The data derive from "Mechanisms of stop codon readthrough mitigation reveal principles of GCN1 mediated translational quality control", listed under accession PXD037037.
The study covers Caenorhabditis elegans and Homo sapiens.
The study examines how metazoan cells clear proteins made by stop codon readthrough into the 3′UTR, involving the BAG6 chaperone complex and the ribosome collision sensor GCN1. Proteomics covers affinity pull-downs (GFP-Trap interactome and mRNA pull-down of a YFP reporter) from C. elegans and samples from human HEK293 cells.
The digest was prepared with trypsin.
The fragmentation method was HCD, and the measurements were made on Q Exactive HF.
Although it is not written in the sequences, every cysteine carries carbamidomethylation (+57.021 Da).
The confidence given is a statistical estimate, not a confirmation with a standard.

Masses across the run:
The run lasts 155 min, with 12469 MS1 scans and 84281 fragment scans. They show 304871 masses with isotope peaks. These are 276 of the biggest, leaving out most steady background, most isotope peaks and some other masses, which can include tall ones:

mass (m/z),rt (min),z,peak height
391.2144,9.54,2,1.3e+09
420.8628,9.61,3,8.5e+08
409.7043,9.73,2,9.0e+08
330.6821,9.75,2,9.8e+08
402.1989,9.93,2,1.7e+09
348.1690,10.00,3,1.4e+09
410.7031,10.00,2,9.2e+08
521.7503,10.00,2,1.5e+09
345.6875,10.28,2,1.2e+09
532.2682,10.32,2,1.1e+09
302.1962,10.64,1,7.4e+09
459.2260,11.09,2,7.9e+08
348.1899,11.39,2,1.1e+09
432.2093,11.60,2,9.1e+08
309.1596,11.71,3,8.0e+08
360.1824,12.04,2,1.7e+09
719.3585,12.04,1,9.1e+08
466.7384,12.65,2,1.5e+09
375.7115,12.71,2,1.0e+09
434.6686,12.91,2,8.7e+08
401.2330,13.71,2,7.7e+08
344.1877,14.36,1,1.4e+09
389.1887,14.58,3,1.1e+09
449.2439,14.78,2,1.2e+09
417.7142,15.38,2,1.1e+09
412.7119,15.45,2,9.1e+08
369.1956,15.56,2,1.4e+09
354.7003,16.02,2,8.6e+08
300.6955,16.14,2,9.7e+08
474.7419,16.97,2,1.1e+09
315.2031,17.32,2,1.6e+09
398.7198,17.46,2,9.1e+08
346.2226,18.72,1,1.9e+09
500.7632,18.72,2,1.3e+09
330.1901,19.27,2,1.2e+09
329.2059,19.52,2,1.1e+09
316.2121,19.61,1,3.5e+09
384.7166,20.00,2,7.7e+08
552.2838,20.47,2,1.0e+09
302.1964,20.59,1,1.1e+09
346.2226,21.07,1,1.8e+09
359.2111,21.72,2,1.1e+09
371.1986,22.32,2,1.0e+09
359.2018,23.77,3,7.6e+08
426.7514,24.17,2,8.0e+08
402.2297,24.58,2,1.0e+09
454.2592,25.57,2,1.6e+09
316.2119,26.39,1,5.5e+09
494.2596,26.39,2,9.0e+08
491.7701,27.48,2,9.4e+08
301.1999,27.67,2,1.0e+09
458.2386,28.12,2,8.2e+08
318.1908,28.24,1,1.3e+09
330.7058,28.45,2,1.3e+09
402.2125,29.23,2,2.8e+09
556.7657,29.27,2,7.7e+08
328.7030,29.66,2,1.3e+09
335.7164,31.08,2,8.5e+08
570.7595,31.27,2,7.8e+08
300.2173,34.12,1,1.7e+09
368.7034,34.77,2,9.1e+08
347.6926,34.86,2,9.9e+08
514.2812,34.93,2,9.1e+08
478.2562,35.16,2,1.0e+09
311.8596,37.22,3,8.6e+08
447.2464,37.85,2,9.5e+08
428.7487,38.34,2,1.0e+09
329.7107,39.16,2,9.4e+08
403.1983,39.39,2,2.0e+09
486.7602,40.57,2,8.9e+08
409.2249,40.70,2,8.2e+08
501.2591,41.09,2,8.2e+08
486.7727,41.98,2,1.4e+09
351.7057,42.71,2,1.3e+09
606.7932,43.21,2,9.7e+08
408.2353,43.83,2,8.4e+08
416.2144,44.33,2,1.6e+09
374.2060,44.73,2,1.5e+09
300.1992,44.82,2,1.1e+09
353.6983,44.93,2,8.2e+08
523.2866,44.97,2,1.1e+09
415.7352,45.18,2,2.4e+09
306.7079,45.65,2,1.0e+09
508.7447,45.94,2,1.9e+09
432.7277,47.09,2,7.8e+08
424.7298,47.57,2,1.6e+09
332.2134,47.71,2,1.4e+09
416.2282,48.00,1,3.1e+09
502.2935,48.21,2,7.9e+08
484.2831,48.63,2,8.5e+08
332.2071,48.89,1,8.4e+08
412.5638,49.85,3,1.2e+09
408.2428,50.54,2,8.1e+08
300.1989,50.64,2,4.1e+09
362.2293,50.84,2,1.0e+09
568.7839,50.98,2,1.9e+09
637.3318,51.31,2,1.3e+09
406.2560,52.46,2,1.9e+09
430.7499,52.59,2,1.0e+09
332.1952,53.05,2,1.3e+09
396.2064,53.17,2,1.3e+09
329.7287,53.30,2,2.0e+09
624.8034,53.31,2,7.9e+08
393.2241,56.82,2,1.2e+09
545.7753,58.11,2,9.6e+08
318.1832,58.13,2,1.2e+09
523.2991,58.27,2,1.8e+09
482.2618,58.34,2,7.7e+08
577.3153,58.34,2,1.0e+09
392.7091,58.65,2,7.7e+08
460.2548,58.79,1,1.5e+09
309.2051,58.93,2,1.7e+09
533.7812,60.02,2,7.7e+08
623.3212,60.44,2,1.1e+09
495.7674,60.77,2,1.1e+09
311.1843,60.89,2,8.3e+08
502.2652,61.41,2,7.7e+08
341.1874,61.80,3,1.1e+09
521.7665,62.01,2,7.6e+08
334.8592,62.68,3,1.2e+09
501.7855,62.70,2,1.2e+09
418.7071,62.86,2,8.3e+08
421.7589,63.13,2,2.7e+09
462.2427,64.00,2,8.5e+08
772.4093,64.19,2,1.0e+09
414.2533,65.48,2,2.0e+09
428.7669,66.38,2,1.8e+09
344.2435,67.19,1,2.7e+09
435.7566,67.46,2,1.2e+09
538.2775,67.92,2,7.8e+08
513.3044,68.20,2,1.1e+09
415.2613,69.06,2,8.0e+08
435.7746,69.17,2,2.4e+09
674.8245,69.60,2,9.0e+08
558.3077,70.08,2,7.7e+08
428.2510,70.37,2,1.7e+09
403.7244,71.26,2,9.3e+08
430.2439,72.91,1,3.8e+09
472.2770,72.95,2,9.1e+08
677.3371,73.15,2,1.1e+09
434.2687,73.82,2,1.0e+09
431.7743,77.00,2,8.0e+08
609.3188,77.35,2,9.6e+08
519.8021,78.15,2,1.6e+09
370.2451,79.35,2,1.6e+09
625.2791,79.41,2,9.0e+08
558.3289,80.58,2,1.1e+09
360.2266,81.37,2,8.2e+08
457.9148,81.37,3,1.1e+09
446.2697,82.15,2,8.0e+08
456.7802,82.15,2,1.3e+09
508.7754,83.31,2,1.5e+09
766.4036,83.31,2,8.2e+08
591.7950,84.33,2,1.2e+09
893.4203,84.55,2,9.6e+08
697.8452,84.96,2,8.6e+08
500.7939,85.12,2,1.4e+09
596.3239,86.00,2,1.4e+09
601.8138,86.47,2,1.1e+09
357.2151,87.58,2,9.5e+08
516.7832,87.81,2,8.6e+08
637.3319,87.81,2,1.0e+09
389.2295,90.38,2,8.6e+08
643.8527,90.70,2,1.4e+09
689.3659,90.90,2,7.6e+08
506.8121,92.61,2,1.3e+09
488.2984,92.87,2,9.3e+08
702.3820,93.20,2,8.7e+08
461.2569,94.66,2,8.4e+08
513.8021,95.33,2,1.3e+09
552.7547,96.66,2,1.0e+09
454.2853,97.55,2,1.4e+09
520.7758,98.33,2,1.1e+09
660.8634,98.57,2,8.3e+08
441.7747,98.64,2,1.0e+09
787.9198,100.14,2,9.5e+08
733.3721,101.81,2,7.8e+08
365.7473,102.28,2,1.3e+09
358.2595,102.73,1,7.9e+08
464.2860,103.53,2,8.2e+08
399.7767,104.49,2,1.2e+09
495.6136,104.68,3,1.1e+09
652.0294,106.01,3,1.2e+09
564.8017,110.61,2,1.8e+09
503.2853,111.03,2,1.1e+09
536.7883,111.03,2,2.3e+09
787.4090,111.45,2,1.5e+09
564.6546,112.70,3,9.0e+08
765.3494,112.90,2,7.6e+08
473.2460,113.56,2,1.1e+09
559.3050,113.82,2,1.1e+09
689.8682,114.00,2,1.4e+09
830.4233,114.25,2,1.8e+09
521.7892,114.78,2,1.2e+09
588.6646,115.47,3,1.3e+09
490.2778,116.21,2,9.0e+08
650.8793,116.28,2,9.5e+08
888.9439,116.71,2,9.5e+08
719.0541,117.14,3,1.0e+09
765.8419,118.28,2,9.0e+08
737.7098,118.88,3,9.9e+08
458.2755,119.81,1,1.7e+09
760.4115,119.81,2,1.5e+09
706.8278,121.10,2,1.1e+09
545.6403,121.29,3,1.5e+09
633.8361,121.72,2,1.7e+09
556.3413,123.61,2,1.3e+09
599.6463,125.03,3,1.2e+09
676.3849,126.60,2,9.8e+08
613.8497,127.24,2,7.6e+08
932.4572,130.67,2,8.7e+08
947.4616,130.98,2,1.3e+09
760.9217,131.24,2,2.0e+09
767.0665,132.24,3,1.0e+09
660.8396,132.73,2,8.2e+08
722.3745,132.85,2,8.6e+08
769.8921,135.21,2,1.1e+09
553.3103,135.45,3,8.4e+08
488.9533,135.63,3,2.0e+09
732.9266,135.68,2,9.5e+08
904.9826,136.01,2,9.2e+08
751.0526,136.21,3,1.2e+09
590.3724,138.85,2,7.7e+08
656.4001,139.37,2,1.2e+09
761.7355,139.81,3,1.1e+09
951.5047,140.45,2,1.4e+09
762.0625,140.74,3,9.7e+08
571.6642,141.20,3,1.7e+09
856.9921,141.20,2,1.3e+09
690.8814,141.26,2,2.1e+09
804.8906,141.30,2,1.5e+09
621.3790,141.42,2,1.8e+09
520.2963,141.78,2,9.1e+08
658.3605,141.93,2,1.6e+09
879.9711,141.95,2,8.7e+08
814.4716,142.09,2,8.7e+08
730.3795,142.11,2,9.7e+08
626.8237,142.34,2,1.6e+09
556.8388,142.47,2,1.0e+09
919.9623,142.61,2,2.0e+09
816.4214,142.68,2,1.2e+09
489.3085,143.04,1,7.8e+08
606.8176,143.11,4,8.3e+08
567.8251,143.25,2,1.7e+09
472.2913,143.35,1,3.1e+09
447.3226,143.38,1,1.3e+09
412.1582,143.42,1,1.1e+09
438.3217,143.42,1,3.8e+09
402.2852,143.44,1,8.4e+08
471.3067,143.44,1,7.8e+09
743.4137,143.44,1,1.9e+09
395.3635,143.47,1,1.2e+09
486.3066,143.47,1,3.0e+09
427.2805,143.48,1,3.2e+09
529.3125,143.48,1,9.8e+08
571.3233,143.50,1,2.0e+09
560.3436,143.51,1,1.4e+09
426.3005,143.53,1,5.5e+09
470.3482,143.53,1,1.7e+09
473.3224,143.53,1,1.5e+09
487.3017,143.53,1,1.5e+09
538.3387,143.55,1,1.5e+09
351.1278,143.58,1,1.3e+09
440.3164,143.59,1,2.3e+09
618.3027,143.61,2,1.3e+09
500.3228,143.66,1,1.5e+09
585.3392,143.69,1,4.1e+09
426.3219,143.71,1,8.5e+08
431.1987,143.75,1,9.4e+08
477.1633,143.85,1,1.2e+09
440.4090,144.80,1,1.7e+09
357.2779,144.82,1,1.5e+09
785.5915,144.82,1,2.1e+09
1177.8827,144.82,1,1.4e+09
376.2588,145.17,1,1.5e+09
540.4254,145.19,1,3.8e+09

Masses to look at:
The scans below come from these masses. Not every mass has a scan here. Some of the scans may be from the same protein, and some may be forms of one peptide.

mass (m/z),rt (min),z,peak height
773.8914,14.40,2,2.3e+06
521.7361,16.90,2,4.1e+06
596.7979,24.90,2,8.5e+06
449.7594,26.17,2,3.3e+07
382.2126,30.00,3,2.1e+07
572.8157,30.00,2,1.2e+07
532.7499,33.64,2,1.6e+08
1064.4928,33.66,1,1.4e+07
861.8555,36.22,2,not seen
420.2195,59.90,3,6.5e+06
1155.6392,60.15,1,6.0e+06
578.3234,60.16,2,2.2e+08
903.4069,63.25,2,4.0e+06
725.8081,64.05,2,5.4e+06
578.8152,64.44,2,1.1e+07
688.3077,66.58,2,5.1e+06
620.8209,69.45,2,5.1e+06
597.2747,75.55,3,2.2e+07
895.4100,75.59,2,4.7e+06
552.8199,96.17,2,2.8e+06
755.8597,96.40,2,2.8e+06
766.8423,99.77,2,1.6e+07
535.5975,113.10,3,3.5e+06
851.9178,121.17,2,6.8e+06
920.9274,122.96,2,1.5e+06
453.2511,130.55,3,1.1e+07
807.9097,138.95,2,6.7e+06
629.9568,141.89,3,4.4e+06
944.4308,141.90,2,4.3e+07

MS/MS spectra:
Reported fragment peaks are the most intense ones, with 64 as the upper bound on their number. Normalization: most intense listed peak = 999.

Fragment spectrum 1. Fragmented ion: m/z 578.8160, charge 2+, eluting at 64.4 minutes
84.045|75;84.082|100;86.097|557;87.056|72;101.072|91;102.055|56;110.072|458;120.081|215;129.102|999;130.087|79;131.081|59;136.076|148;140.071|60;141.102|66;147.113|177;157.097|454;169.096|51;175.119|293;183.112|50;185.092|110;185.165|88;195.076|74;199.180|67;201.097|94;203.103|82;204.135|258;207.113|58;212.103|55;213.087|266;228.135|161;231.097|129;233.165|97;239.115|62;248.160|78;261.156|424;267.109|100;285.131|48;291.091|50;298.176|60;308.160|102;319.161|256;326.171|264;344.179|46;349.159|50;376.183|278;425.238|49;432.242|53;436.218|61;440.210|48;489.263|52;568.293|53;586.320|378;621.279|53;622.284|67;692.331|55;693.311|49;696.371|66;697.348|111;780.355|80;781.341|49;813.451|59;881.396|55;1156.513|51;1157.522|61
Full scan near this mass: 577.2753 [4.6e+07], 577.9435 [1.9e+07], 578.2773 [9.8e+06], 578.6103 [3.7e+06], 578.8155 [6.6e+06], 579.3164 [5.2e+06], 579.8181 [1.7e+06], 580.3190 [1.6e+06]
Assignment: ETIVQPLN(deam)NK, 95%
Protein: NADH dehydrogenase [ubiquinone] 1 beta subcomplex subunit 10 (ndub-10, Q93831)
Assignments:
84.05 imm E-H2O
84.08 imm K-NH3
86.10 imm L/I
87.06 imm N
101.07 imm Q
102.06 a1
129.10 y1-H2O
130.09 y1-NH3
147.11 y1
203.10 a2
213.09 b2-H2O
231.10 b2
261.16 y2
326.17 b3-H2O
344.18 b3
376.18 y3
425.24 b4-H2O
489.26 y4
586.32 y5
697.35 y6-NH3
813.45 y7

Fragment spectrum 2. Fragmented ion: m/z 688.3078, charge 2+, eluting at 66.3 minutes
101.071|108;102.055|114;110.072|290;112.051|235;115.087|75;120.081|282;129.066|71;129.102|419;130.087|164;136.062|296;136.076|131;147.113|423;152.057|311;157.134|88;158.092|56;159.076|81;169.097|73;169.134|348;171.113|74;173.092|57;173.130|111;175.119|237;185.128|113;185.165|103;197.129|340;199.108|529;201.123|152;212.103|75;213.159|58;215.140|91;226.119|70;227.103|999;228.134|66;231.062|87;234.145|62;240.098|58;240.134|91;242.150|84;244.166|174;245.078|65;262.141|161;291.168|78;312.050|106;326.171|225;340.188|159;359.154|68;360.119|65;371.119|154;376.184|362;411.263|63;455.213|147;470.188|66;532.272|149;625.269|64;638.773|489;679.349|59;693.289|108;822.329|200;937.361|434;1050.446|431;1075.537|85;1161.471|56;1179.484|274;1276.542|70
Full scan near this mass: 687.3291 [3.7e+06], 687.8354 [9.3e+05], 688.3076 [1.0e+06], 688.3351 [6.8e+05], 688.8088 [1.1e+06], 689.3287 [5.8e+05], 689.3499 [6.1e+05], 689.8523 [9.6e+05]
Assignment: VPEIDECGVN(deam)DK, 25%
Protein: NADH dehydrogenase [ubiquinone] 1 beta subcomplex subunit 10 (ndub-10, Q93831), if the peptide is right
Assignments:
102.06 imm E
129.10 y1-H2O
130.09 y1-NH3
147.11 y1
169.13 a2
197.13 b2
262.14 y2
326.17 b3
340.19 int PEI
359.15 y3-H2O
455.21 int PEID
638.77 y11^2+
693.29 y6
822.33 y7
937.36 y8
1050.45 y9
1161.47 y10-H2O
1179.48 y10
1276.54 y11

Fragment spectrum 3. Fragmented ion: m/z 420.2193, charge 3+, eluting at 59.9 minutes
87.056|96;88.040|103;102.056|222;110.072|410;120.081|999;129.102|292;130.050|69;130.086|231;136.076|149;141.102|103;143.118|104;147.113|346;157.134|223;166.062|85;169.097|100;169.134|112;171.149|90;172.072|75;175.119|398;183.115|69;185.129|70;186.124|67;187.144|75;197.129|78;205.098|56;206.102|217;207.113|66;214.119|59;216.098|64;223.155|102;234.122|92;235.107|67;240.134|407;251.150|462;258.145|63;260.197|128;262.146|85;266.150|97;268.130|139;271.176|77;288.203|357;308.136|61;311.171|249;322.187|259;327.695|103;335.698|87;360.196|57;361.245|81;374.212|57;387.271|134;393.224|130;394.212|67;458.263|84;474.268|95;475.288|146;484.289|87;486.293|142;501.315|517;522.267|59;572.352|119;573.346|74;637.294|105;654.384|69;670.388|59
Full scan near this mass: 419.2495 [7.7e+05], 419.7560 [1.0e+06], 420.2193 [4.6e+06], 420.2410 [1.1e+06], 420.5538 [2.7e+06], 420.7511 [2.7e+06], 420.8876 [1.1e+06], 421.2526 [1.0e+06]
Assignment: LHAAEDFNTLK, 99%
Protein: Nematode polyprotein allergen related, post-translationnally cleaved, the diverse 14.5 kDa cleavage products bind lipids and retinol (164.6 kD) (Npa-1) (npa-1, G5EF32)
Assignments:
87.06 imm N
88.04 imm D
102.06 imm E
110.07 imm H
120.08 imm F
129.10 y1-H2O
130.09 y1-NH3
147.11 y1
223.16 a2
251.15 b2
260.20 y2
322.19 b3
361.25 y3
393.22 b4
458.26 y4-NH3
475.29 y4
522.27 b5
637.29 b6

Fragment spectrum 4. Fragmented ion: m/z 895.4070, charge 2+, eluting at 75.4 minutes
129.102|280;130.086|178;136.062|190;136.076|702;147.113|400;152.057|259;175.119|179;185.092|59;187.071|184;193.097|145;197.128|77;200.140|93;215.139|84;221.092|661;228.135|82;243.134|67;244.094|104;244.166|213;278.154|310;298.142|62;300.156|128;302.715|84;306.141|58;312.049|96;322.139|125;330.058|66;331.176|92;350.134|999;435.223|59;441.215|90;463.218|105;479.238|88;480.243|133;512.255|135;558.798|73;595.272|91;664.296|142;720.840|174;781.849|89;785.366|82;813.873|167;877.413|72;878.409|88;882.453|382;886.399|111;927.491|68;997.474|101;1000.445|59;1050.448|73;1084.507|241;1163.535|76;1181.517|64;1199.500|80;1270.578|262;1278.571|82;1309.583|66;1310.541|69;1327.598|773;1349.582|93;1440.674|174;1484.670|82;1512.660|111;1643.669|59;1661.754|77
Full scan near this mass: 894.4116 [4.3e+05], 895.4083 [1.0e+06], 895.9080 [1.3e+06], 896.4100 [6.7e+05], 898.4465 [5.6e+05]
Assignment: YGELGGESDVRDAYMK, 99%
Protein: NADH dehydrogenase [ubiquinone] 1 beta subcomplex subunit 10 (ndub-10, Q93831)
Assignments:
129.10 y1-H2O
130.09 y1-NH3
136.08 imm Y
147.11 y1
187.07 int GE
193.10 a2
215.14 int EL-CO
221.09 b2
228.14 int LGG
243.13 int EL
244.09 int GGE
278.15 y2
300.16 int GEL
322.14 a3
350.13 b3
435.22 a4
441.22 y3
463.22 b4
512.26 y4
664.30 y12^2+
720.84 y13^2+
785.37 y14^2+
813.87 y15^2+
882.45 y7
886.40 precursor-H2O^2+
997.47 y8
1084.51 y9
1163.54 b11
1270.58 y11
1278.57 b12
1309.58 y12-H2O
1327.60 y12
1349.58 b13
1440.67 y13
1484.67 a14
1512.66 b14

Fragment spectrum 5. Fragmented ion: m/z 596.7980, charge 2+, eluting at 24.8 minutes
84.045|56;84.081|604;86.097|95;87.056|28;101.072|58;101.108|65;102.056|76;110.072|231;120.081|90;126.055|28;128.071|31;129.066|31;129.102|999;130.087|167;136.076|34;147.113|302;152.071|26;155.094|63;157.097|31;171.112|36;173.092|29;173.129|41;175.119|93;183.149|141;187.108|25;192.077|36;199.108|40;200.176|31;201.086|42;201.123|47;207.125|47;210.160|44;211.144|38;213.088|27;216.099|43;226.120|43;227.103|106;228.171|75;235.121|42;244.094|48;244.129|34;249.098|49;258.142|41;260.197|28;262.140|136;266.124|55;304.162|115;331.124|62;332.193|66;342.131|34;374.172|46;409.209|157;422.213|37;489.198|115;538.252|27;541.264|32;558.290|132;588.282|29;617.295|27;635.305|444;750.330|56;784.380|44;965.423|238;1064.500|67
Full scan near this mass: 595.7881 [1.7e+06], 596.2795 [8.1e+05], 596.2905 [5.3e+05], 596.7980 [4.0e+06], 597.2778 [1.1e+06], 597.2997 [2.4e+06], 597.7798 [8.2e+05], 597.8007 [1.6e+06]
Assignment: KVSQDPEFDK, 99%
Protein: NADH dehydrogenase [ubiquinone] 1 beta subcomplex subunit 10 (ndub-10, Q93831)
Assignments:
84.05 imm E-H2O
84.08 imm K-NH3
101.07 imm Q
101.11 a1
102.06 imm E
120.08 imm F
129.10 y1-H2O
130.09 y1-NH3
147.11 y1
200.18 a2
210.16 b2-H2O
211.14 b2-NH3
228.17 b2
244.13 y2-H2O
262.14 y2
331.12 int SQD
342.13 int DPE
374.17 int PEF
409.21 y3
489.20 int DPEF
538.25 y4
541.26 b5-NH3
558.29 b5
588.28 precursor-NH3^2+
617.30 y5-H2O
635.31 y5
750.33 y6
784.38 b7
965.42 y8
1064.50 y9

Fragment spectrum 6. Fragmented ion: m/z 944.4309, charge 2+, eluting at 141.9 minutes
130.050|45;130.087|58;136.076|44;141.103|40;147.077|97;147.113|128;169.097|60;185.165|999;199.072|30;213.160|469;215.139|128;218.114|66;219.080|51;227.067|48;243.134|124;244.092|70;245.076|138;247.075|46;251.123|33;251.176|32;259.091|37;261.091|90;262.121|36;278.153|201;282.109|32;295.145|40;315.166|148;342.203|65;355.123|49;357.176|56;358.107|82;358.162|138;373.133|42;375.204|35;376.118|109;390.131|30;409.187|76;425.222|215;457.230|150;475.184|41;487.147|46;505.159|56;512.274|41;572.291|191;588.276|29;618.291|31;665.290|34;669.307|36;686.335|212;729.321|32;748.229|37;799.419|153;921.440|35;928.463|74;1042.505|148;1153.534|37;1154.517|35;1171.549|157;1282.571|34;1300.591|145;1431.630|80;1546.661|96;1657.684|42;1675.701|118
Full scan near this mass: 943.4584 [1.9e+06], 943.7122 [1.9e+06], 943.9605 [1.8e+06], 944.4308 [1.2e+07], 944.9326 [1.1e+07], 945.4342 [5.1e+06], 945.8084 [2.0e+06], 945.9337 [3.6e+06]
Assignment: VIEDMEENELNFFMK, 99%
Protein: NADH dehydrogenase [ubiquinone] 1 beta subcomplex subunit 10 (ndub-10, Q93831)
Assignments:
130.09 y1-NH3
147.11 y1
185.17 a2
213.16 b2
215.14 int IE-CO
219.08 int DM-CO
227.07 int ED-H2O
243.13 int IE
244.09 int EN
245.08 int ED
247.08 int DM
259.09 int EE
261.09 int ME
262.12 int NF
278.15 y2
295.15 int FF
342.20 b3
357.18 int NEL
358.11 int EDM-H2O
358.16 int IED
375.20 int LNF
376.12 int EDM
390.13 int MEE
409.19 int NFF
425.22 y3
457.23 b4
505.16 int EDME
572.29 y4
588.28 b5
669.31 y5-NH3
686.34 y5
799.42 y6
928.46 y7
1042.51 y8
1153.53 y9-H2O
1154.52 y9-NH3
1171.55 y9
1282.57 y10-H2O
1300.59 y10
1431.63 y11
1546.66 y12
1657.68 y13-H2O
1675.70 y13

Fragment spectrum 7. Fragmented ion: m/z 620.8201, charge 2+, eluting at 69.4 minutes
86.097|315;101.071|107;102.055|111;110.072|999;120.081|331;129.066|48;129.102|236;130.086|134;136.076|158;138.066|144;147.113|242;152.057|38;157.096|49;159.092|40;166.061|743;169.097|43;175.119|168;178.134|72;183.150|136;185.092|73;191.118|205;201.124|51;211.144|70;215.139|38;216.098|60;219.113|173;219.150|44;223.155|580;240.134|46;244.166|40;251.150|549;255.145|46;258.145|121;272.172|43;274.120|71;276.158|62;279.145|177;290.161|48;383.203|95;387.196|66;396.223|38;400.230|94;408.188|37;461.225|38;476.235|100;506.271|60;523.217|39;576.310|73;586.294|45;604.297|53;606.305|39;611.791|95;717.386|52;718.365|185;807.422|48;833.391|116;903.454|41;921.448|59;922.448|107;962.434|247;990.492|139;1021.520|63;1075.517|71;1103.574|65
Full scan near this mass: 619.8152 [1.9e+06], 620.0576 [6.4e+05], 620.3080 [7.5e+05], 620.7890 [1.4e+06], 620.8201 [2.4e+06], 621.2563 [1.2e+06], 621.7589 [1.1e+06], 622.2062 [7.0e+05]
Assignment: HLSWLQAEEK, 99%
Protein: Nematode polyprotein allergen related, post-translationnally cleaved, the diverse 14.5 kDa cleavage products bind lipids and retinol (164.6 kD) (Npa-1) (npa-1, G5EF32)
Assignments:
86.10 imm L/I
101.07 imm Q
102.06 imm E
110.07 imm H
129.10 y1-H2O
130.09 y1-NH3
147.11 y1
159.09 imm W
201.12 int LS
223.16 a2
251.15 b2
258.15 y2-H2O
274.12 int SW
276.16 y2
383.20 b6^2+
476.24 y4
586.29 y5-H2O
604.30 y5
717.39 y6
903.45 y7
990.49 y8
1103.57 y9

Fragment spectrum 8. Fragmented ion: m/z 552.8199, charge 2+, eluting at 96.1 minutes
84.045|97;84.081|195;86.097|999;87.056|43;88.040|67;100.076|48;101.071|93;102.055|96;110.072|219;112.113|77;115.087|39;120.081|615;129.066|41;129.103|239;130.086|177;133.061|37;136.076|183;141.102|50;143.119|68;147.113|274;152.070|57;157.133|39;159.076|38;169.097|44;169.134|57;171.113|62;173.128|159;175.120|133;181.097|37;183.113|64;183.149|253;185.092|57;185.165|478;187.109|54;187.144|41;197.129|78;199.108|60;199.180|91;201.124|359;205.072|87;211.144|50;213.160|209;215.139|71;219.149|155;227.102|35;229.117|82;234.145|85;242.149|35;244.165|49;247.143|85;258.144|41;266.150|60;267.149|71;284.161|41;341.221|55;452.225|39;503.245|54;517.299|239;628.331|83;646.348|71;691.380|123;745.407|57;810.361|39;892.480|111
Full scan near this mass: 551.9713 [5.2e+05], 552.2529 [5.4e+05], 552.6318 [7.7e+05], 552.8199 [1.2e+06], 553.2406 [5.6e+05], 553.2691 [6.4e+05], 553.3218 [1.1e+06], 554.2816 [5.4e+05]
Assignment: LVFVEPSVSK, 99%
Protein: Aminotransferase class I/classII large domain-containing protein (CELE_T04F3.1, G5EE32)
Assignments:
84.05 imm E-H2O
84.08 imm K-NH3
86.10 imm L/I
102.06 imm E
120.08 imm F
129.10 y1-H2O
130.09 y1-NH3
147.11 y1
169.10 int SV-H2O
185.09 int PS
185.17 a2
187.11 int SV
199.11 int EP-CO
201.12 int VE-CO
213.16 b2
219.15 int VF-CO
227.10 int EP
229.12 int VE
234.15 y2
247.14 int VF
266.15 int PSV-H2O
284.16 int PSV
517.30 y5
628.33 y6-H2O
646.35 y6
745.41 y7
892.48 y8

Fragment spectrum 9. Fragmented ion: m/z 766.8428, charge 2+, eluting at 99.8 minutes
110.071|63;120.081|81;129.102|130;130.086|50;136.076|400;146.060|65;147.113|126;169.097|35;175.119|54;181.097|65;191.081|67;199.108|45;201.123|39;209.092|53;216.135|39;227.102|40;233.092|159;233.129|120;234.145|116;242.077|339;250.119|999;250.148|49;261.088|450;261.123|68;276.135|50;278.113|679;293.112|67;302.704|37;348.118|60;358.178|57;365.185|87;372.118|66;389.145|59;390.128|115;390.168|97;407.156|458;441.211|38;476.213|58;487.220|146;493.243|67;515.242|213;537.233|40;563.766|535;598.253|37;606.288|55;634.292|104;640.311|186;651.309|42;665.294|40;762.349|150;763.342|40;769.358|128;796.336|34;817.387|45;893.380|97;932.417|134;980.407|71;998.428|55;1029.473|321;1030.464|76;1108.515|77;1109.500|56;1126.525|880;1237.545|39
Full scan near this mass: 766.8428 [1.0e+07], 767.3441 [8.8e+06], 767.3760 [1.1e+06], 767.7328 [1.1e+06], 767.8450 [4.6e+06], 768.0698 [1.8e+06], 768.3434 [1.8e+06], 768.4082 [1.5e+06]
Assignment: NYEPPYEFQMSK, 99%
Protein: NADH dehydrogenase [ubiquinone] 1 beta subcomplex subunit 10 (ndub-10, Q93831)
Assignments:
120.08 imm F
129.10 y1-H2O
130.09 y1-NH3
136.08 imm Y
147.11 y1
199.11 int EP-CO
209.09 int EP-H2O
216.14 y2-H2O
227.10 int EP
233.13 int PY-CO
234.15 y2
250.12 a2
261.09 b2-NH3
261.12 int PY
276.14 int FQ
278.11 b2
293.11 int YE
358.18 int PPY
365.19 y3
389.15 b3-H2O
390.13 b3-NH3
390.17 int YEP
407.16 b3
476.21 y4-NH3
487.22 int YEPP
493.24 y4
515.24 y8^2+
537.23 int PYEF
563.77 y9^2+
634.29 int PPYEF
640.31 y5
665.29 int PYEFQ
762.35 int PPYEFQ
769.36 y6
796.34 int PYEFQM
893.38 b7
932.42 y7
1029.47 y8
1108.52 y9-H2O
1109.50 y9-NH3
1126.53 y9
1237.55 y10-H2O

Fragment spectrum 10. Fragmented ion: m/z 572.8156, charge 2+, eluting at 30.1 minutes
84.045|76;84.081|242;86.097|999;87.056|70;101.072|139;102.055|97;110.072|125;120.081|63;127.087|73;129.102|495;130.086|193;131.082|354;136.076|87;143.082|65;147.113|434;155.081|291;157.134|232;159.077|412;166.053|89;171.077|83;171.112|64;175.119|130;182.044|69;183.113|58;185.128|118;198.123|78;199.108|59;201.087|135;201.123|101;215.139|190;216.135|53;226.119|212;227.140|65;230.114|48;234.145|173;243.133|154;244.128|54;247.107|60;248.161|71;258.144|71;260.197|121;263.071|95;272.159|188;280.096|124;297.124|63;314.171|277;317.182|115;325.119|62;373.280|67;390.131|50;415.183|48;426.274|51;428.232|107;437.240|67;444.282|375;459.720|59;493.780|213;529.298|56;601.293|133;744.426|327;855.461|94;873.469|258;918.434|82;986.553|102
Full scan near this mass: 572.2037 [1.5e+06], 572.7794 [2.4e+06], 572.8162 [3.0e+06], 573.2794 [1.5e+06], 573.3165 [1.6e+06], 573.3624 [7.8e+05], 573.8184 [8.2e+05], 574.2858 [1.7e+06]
Assignment: SALEGDKPLSK, 99%
Protein: NADH dehydrogenase [ubiquinone] 1 beta subcomplex subunit 10 (ndub-10, Q93831)
Assignments:
84.05 imm E-H2O
84.08 imm K-NH3
86.10 imm L/I
102.06 imm E
129.10 y1-H2O
130.09 y1-NH3
131.08 a2
147.11 y1
157.13 int AL-CO
159.08 b2
183.11 int LS-H2O
185.13 int AL
201.12 int LS
215.14 int LE-CO
216.14 y2-H2O
234.15 y2
243.13 int LE
244.13 int DK
272.16 b3
314.17 int ALE
415.18 int LEGD
426.27 y4-H2O
428.23 y8-H2O^2+
437.24 y8^2+
444.28 y4
493.78 y9^2+
529.30 y10^2+
744.43 y7
855.46 y8-H2O
873.47 y8
986.55 y9

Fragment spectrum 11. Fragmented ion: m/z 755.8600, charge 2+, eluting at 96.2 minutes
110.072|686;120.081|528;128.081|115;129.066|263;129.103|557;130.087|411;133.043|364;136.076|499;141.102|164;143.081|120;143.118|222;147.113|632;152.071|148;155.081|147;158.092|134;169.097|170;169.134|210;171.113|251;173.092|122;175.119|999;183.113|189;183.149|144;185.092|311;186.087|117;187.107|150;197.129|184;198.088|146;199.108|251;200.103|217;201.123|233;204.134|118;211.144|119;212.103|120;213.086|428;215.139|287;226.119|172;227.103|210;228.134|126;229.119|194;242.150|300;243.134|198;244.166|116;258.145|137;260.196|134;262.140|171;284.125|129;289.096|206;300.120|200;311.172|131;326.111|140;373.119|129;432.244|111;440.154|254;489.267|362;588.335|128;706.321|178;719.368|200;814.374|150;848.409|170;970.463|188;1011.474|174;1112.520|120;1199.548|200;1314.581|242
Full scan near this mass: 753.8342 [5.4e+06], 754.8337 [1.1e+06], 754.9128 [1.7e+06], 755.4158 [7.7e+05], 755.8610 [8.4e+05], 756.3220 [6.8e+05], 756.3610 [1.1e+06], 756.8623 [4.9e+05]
Assignment: VPDSTYEMVGGLDK, 99%
Protein: 26S proteasome regulatory subunit 8 (rpt-6, Q9XTT9)
Assignments:
129.10 y1-H2O
130.09 y1-NH3
136.08 imm Y
147.11 y1
169.13 a2
197.13 b2
228.13 int GGL
262.14 y2
300.12 int PDS
432.24 y4
489.27 y5
588.34 y6
706.32 y13^2+
719.37 y7
848.41 y8
1011.47 y9
1112.52 y10
1199.55 y11
1314.58 y12

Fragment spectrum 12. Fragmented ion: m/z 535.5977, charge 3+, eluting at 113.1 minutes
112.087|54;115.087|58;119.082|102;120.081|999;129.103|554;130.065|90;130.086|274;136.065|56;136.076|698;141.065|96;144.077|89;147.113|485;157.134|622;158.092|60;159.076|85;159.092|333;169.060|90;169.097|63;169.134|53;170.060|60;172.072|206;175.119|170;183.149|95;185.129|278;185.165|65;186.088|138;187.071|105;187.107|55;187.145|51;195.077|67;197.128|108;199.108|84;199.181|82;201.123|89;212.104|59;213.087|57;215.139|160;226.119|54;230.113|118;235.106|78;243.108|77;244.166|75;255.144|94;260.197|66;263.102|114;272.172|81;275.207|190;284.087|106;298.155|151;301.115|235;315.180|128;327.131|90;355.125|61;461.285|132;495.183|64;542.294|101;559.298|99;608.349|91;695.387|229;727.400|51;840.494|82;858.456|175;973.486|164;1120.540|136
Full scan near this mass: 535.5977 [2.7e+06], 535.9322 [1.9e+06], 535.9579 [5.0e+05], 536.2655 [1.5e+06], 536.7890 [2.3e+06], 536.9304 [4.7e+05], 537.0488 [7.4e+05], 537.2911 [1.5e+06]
Assignment: LANGEFDYSFWKK, 99%
Protein: NADH dehydrogenase [ubiquinone] 1 beta subcomplex subunit 10 (ndub-10, Q93831)
Assignments:
120.08 imm F
129.10 y1-H2O
130.09 y1-NH3
136.08 imm Y
144.08 int NG-CO
147.11 y1
157.13 a2
158.09 int AN-CO
159.08 int GE-CO
159.09 imm W
169.06 int GE-H2O
172.07 int NG
185.13 b2
186.09 int AN
187.07 int GE
235.11 int SF
243.11 int ANG
263.10 int FD
275.21 y2
301.12 int NGE
315.18 int WK
461.29 y3
608.35 y4
695.39 y5
858.46 y6
973.49 y7
1120.54 y8

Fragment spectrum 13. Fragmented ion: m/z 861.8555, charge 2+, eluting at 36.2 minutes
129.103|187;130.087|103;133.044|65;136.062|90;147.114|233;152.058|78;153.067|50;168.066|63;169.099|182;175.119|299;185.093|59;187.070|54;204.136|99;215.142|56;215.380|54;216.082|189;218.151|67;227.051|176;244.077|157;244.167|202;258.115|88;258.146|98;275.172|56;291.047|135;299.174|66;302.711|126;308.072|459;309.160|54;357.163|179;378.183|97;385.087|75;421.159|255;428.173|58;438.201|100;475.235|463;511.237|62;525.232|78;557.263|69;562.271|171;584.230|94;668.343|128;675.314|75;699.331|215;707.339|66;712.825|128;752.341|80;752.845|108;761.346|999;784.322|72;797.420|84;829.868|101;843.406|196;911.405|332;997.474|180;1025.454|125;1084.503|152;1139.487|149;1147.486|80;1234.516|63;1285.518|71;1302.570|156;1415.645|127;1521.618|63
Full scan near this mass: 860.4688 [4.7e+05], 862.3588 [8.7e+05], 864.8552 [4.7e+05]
Assignment: CM(ox)LYNNPDHSPCAK, 99%
Protein: NADH dehydrogenase [ubiquinone] 1 beta subcomplex subunit 10 (ndub-10, Q93831)
Assignments:
129.10 y1-H2O
130.09 y1-NH3
133.04 a1
147.11 y1
218.15 y2
244.08 b2-CH4SO
308.07 b2
357.16 b3-CH4SO
378.18 y3
421.16 b3
475.24 y4
562.27 y5
584.23 b4
699.33 y6
911.41 y8
1025.45 y9
1139.49 y10
1285.52 y11-NH3
1302.57 y11
1415.65 y12

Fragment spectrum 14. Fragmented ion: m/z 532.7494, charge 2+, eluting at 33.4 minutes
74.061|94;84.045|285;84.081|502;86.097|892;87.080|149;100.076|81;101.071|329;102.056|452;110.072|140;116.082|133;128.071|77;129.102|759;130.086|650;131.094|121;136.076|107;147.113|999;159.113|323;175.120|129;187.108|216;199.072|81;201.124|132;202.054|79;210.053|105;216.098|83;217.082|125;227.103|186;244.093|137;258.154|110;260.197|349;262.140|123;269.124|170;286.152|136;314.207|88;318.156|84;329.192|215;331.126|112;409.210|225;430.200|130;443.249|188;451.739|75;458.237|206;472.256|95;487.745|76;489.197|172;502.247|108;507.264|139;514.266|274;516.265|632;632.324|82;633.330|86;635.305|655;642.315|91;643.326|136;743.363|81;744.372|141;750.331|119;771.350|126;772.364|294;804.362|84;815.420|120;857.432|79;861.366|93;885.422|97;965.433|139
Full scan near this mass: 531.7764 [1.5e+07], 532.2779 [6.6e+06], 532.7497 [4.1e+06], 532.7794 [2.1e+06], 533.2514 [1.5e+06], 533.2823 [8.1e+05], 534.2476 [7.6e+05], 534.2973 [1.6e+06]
Compared with scan 5, this peptide measures about 128.10 Da lighter. Recurring here: scan 5's y1, y2, y3, y5, y6 and y8. Moved by the same mass: that scan's b5 to 430.20 (b4 here).
Assignment: VSQDPEFDK, 99%
Protein: NADH dehydrogenase [ubiquinone] 1 beta subcomplex subunit 10 (ndub-10, Q93831)
Assignments:
84.05 imm E-H2O
84.08 imm K-NH3
101.07 imm Q
102.06 imm E
129.10 y1-H2O
130.09 y1-NH3
147.11 y1
159.11 a2
187.11 b2
262.14 y2
318.16 y5^2+
331.13 int SQD
409.21 y3
430.20 b4
489.20 int DPEF
635.31 y5
750.33 y6
861.37 y7-NH3
965.43 y8

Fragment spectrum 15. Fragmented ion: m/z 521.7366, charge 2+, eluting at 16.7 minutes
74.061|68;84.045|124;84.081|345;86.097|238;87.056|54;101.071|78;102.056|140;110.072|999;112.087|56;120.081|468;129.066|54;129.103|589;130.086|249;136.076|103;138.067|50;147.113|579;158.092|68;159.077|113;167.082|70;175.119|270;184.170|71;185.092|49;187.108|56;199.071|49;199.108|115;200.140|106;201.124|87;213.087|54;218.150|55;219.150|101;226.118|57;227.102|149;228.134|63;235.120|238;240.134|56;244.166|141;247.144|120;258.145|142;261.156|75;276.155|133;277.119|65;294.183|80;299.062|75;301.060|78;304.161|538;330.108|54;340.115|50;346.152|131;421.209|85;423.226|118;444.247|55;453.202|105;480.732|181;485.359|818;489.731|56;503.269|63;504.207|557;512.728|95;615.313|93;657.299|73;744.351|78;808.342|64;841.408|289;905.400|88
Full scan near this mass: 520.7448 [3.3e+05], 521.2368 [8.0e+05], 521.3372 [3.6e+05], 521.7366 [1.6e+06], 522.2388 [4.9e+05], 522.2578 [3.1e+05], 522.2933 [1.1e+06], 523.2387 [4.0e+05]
Assignment: HPEIM(ox)DER, 95%
Protein: NADH dehydrogenase [ubiquinone] 1 beta subcomplex subunit 10 (ndub-10, Q93831)
Assignments:
84.05 imm E-H2O
86.10 imm L/I
102.06 imm E
110.07 imm H
112.09 imm R-NH3
158.09 y1-NH3
175.12 y1
235.12 b2
304.16 y2
346.15 b3-H2O
421.21 y7-CH4SO^2+
453.20 y7^2+
489.73 precursor-CH4SO^2+
512.73 precursor-H2O^2+
615.31 y5-CH4SO
744.35 y6-CH4SO
808.34 y6
841.41 y7-CH4SO
905.40 y7

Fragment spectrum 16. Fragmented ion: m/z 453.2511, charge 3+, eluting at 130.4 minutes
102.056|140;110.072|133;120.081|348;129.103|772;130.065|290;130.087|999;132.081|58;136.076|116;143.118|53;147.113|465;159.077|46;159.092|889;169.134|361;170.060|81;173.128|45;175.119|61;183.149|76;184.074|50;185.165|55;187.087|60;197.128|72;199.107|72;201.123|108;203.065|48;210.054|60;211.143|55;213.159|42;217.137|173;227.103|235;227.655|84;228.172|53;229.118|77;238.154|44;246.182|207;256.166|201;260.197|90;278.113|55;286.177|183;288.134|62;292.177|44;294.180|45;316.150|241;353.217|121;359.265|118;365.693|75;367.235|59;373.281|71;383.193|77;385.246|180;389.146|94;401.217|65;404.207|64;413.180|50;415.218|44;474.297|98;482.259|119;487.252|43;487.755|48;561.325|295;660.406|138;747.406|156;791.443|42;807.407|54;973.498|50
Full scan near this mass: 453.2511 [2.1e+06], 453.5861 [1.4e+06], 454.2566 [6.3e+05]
Assignment: no reliable match

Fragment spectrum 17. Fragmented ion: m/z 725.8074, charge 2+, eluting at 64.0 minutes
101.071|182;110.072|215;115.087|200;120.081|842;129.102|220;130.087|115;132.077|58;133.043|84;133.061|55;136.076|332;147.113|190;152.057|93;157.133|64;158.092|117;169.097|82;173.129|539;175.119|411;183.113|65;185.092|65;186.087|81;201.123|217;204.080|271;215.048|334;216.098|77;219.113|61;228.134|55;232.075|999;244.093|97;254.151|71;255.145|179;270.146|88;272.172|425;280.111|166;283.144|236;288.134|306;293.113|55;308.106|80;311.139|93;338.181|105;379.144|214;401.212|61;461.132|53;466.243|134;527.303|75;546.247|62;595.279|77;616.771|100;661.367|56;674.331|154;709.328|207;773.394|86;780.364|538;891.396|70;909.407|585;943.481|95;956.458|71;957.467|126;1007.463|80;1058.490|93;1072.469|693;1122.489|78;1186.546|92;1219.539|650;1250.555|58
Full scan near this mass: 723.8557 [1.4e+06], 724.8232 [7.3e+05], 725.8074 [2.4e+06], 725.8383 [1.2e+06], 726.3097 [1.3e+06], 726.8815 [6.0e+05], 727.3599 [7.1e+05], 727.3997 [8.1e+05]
Assignment: ACFYEANEQYR, 99%
Protein: NADH dehydrogenase [ubiquinone] 1 beta subcomplex subunit 10 (ndub-10, Q93831)
Assignments:
101.07 imm Q
120.08 imm F
133.04 imm C(cam)
136.08 imm Y
158.09 y1-NH3
175.12 y1
186.09 int AN
204.08 a2
216.10 int NE-CO
232.08 b2
244.09 int NE
280.11 int CF-CO
283.14 int FY-CO
293.11 int YE
308.11 int CF
311.14 int FY
338.18 y2
379.14 b3
466.24 y3
595.28 y4
709.33 y5
780.36 y6
891.40 y7-H2O
909.41 y7
1072.47 y8
1219.54 y9

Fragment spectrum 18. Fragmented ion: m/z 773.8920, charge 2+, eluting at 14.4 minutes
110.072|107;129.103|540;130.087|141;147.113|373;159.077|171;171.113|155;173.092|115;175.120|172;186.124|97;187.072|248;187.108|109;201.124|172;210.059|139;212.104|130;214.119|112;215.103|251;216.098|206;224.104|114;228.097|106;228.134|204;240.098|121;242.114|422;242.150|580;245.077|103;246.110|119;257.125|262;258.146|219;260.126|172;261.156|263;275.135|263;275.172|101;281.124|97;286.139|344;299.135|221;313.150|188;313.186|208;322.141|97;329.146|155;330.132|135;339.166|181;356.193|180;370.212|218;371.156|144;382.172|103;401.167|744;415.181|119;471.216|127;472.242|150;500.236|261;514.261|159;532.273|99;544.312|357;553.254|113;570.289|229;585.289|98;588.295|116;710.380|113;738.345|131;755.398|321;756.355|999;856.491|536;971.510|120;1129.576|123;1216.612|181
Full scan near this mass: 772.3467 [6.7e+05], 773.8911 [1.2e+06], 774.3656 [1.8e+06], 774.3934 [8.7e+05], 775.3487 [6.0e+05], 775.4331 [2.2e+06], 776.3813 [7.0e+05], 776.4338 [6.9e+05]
Assignment: ASTASSADPSKPTAQK, 99%
Protein: 26S proteasome regulatory subunit 8 (rpt-6, Q9XTT9)
Assignments:
129.10 y1-H2O
130.09 y1-NH3
147.11 y1
159.08 b2
228.10 int ASS-H2O
242.11 b3-H2O
246.11 int ASS
258.15 y2-NH3
260.13 b3
275.17 y2
313.15 b4-H2O
313.19 int PSK
371.16 int SADP
544.31 y5
856.49 y8
971.51 y9
1129.58 y11
1216.61 y12

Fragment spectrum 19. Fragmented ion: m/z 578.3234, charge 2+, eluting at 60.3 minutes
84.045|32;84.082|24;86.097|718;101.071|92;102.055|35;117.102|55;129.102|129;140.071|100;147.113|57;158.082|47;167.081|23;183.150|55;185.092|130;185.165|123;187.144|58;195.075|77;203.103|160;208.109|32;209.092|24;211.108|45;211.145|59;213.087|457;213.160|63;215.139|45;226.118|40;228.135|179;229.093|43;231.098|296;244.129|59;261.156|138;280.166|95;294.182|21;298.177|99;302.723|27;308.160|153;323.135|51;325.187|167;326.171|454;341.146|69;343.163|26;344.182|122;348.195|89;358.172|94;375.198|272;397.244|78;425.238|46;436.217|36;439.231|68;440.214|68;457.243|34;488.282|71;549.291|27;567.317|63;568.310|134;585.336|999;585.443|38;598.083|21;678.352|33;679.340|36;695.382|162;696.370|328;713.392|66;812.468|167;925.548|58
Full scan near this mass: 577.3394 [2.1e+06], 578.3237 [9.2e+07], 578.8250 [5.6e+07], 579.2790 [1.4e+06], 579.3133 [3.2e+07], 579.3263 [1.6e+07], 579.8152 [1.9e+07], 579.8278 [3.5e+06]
Relative to scan 1, this peptide measures about 0.99 Da lighter. Recurring here: scan 1's b2, b3, y1 and y2. Shifted by that mass: scan 1's y3 to 375.20, y4 to 488.28, y5 to 585.34, y7 to 812.47.
Assignment: ETIVQPLNNK, 99%
Protein: NADH dehydrogenase [ubiquinone] 1 beta subcomplex subunit 10 (ndub-10, Q93831)
Assignments:
84.05 imm E-H2O
84.08 imm K-NH3
86.10 imm L/I
101.07 imm Q
102.06 a1
129.10 y1-H2O
147.11 y1
183.15 int PL-CO
185.17 int IV-CO
187.14 int TI-CO
203.10 a2
211.15 int PL
213.09 b2-H2O
213.16 int IV
215.14 int TI
226.12 int QP
228.14 int VQ
229.09 int NN
231.10 b2
244.13 y2-NH3
261.16 y2
325.19 int VQP
326.17 b3-H2O
344.18 b3
358.17 y3-NH3
375.20 y3
425.24 b4-H2O
439.23 int PLNN
488.28 y4
568.31 y5-NH3
585.34 y5
696.37 y6-NH3
713.39 y6
812.47 y7
925.55 y8

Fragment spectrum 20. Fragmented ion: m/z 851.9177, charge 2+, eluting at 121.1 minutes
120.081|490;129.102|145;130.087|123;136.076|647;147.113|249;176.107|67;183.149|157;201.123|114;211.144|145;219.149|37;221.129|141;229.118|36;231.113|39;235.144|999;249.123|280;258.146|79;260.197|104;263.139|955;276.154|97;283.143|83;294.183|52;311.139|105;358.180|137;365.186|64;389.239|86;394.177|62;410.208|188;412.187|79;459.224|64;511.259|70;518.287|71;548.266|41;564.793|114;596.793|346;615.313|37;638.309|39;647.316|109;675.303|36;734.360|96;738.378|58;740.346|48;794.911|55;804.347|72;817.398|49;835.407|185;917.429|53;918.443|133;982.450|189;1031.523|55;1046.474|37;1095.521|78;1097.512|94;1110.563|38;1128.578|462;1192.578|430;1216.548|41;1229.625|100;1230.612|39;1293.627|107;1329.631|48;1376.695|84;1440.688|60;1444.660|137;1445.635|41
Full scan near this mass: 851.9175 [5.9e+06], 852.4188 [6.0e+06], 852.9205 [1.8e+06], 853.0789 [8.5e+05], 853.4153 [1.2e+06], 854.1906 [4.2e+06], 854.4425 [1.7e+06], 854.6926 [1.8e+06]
Assignment: VYFTPLM(ox)TSEELEK, 99%
Protein: Nematode polyprotein allergen related, post-translationnally cleaved, the diverse 14.5 kDa cleavage products bind lipids and retinol (164.6 kD) (Npa-1) (npa-1, G5EF32)
Assignments:
120.08 imm F
129.10 y1-H2O
130.09 y1-NH3
136.08 imm Y
147.11 y1
183.15 int PL-CO
211.14 int PL
221.13 int FT-CO
231.11 int FT-H2O
235.14 a2
249.12 int FT
258.15 y2-H2O
263.14 b2
276.15 y2
283.14 int YF-CO
311.14 int YF
358.18 int PLM(ox)
389.24 y3
394.18 int YFT-H2O
410.21 b3
412.19 int YFT
459.22 int TPLM(ox)
511.26 b4
518.29 y4
548.27 y9^2+
564.79 y10-CH4SO^2+
596.79 y10^2+
638.31 y11-H2O^2+
647.32 y5
675.30 int PLM(ox)TSE
734.36 y6
817.40 y7-H2O
835.41 y7
918.44 y8-CH4SO
982.45 y8
1031.52 y9-CH4SO
1095.52 y9
1128.58 y10-CH4SO
1192.58 y10
1229.63 y11-CH4SO
1293.63 y11
1376.70 y12-CH4SO
1440.69 y12

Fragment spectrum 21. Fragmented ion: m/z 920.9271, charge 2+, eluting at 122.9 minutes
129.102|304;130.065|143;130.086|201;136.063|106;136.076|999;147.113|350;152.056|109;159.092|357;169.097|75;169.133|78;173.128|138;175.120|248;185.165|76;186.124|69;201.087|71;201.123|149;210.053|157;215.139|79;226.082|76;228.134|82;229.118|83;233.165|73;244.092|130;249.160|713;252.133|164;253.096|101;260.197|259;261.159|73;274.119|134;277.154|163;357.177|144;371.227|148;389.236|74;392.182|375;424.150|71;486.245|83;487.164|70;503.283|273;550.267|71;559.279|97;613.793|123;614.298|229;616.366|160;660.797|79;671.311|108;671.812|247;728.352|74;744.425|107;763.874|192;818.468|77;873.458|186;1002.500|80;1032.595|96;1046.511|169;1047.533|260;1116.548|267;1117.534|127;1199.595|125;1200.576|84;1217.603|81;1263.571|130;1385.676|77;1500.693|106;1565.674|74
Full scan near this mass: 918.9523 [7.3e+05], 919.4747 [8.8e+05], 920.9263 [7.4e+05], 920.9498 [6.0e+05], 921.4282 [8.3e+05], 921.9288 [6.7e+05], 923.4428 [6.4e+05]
Assignment: YLDWM(ox)NEEQLNELK, 99%
Protein: Nematode polyprotein allergen related, post-translationnally cleaved, the diverse 14.5 kDa cleavage products bind lipids and retinol (164.6 kD) (Npa-1) (npa-1, G5EF32)
Assignments:
129.10 y1-H2O
130.09 y1-NH3
136.08 imm Y
147.11 y1
159.09 imm W
201.12 int LD-CO
226.08 int NE-H2O
228.13 int LN
229.12 int LD
244.09 int NE
249.16 a2
260.20 y2
277.15 b2
357.18 int LNE
371.23 y3-H2O
389.24 y3
392.18 b3
503.28 y4
550.27 y9-NH3^2+
616.37 y5
744.43 y6
873.46 y7
1002.50 y8
1116.55 y9
1199.60 y10-CH4SO
1263.57 y10
1385.68 y11-CH4SO
1500.69 y12-CH4SO

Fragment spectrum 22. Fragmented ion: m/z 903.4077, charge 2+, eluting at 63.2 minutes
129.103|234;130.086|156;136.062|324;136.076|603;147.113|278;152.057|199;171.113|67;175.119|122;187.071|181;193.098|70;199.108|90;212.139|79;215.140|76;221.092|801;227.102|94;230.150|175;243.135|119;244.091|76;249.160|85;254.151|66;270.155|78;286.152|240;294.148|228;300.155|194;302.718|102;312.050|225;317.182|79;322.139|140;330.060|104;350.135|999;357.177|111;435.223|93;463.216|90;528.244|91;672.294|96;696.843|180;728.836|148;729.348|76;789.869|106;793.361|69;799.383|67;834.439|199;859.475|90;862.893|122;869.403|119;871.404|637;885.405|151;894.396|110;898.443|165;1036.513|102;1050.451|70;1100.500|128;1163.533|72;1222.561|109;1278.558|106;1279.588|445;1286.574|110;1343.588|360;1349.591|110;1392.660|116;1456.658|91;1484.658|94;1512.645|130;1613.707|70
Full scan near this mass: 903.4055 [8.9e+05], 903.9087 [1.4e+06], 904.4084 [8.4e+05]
Against scan 4, this peptide measures about 16.00 Da heavier. The peaks in common include that scan's b2, b3, b4, b11, b12, b13, b14 and y1. Shifted by that mass: scan 4's y2 to 294.15, y4 to 528.24, y7 to 898.44, y9 to 1100.50, y11 to 1286.57.
Assignment: YGELGGESDVRDAYM(ox)K, 99%
Protein: NADH dehydrogenase [ubiquinone] 1 beta subcomplex subunit 10 (ndub-10, Q93831)
Assignments:
129.10 y1-H2O
130.09 y1-NH3
136.08 imm Y
147.11 y1
171.11 int LG
187.07 int GE
193.10 a2
215.14 int EL-CO
221.09 b2
230.15 y2-CH4SO
243.14 int EL
244.09 int GGE
294.15 y2
300.16 int GEL
322.14 a3
350.14 b3
357.18 int GELG
435.22 a4
463.22 b4
528.24 y4
672.29 y12^2+
696.84 y13-CH4SO^2+
728.84 y13^2+
793.36 y14^2+
799.38 y6
871.40 precursor-CH4SO^2+
894.40 precursor-H2O^2+
898.44 y7
1100.50 y9
1163.53 b11
1222.56 y11-CH4SO
1278.56 b12
1279.59 y12-CH4SO
1286.57 y11
1343.59 y12
1349.59 b13
1456.66 y13
1484.66 a14
1512.65 b14

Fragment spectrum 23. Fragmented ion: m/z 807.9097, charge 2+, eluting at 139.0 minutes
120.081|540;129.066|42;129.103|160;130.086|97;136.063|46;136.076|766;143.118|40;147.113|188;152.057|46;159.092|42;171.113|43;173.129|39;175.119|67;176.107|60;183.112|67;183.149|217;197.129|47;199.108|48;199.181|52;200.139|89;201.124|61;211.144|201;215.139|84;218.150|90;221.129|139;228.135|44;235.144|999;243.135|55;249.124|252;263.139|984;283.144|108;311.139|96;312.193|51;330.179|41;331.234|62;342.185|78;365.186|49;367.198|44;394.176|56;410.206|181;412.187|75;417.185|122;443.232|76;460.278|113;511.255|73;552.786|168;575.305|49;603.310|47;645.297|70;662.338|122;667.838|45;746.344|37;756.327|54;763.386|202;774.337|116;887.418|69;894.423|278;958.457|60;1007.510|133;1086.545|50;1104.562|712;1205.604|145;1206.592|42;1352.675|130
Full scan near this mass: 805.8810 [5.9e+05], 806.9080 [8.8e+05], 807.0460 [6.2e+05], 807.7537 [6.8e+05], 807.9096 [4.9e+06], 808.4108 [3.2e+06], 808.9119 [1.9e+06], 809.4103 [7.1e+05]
Assignment: VYFTPLMTSDELAK, 99%
Protein: Nematode polyprotein allergen related, post-translationnally cleaved, the diverse 14.5 kDa cleavage products bind lipids and retinol (164.6 kD) (Npa-1) (npa-1, G5EF32)
Assignments:
120.08 imm F
129.10 y1-H2O
130.09 y1-NH3
136.08 imm Y
147.11 y1
171.11 int TP-CO
183.15 int PL-CO
199.11 int TP
200.14 y2-H2O
201.12 y2-NH3
211.14 int PL
215.14 int EL-CO
218.15 y2
221.13 int FT-CO
235.14 a2
243.14 int EL
249.12 int FT
263.14 b2
283.14 int YF-CO
311.14 int YF
312.19 int TPL
331.23 y3
342.19 int PLM
394.18 int YFT-H2O
410.21 b3
412.19 int YFT
443.23 int TPLM
460.28 y4
511.26 b4
552.79 y10^2+
575.31 y5
603.31 y11^2+
645.30 int PLMTSD
662.34 y6
667.84 y12-H2O^2+
763.39 y7
894.42 y8
1007.51 y9
1086.55 y10-H2O
1104.56 y10
1205.60 y11
1352.68 y12

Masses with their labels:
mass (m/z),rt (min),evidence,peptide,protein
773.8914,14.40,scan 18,ASTASSADPSKPTAQK,rpt-6
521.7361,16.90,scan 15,HPEIM(ox)DER,ndub-10
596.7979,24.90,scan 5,KVSQDPEFDK,ndub-10
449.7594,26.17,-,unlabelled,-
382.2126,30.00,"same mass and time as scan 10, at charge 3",SALEGDKPLSK,ndub-10
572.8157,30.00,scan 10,SALEGDKPLSK,ndub-10
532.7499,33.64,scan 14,VSQDPEFDK,ndub-10
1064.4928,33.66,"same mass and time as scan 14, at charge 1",VSQDPEFDK,ndub-10
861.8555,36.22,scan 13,CM(ox)LYNNPDHSPCAK,ndub-10
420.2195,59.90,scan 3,LHAAEDFNTLK,npa-1
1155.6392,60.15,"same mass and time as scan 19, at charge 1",ETIVQPLNNK,ndub-10
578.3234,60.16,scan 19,ETIVQPLNNK,ndub-10
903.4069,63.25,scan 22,YGELGGESDVRDAYM(ox)K,ndub-10
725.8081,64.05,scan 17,ACFYEANEQYR,ndub-10
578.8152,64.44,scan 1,ETIVQPLN(deam)NK,ndub-10
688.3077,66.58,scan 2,VPEIDECGVN(deam)DK (only a guess),"ndub-10, if the peptide is right"
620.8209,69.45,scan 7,HLSWLQAEEK,npa-1
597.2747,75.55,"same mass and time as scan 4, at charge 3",YGELGGESDVRDAYMK,ndub-10
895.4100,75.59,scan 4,YGELGGESDVRDAYMK,ndub-10
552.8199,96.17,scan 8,LVFVEPSVSK,Aminotransferase class I/classII large domain-containing protein (G5EE32)
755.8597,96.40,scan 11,VPDSTYEMVGGLDK,rpt-6
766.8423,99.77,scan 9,NYEPPYEFQMSK,ndub-10
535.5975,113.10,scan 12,LANGEFDYSFWKK,ndub-10
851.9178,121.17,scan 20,VYFTPLM(ox)TSEELEK,npa-1
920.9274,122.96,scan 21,YLDWM(ox)NEEQLNELK,npa-1
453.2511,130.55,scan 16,unlabelled,-
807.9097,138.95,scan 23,VYFTPLMTSDELAK,npa-1
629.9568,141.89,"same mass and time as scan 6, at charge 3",VIEDMEENELNFFMK,ndub-10
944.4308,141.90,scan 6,VIEDMEENELNFFMK,ndub-10

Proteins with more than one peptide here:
- Scans 1, 4, 5, 6, 9, 10, 12, 13, 14, 15, 17, 19 and 22: 11 peptides of NADH dehydrogenase [ubiquinone] 1 beta subcomplex subunit 10 (ndub-10, Q93831). These scans cover residues 53-62, 87-97, 117-161, 172-179, 190-202, 211-233 and 240-249 of its 260 residues. Scan 2 may belong here too.
- Scans 3, 7, 20, 21 and 23: 5 peptides of Nematode polyprotein allergen related, post-translationnally cleaved, the diverse 14.5 kDa cleavage products bind lipids and retinol (164.6 kD) (Npa-1) (npa-1, G5EF32). These scans cover residues 334-347, 582-595, 1027-1036, 1240-1250 and 1304-1317 of its 1440 residues.
- Scans 11 and 18: 2 peptides of 26S proteasome regulatory subunit 8 (rpt-6, Q9XTT9). These scans cover residues 5-20 and 153-166 of its 416 residues.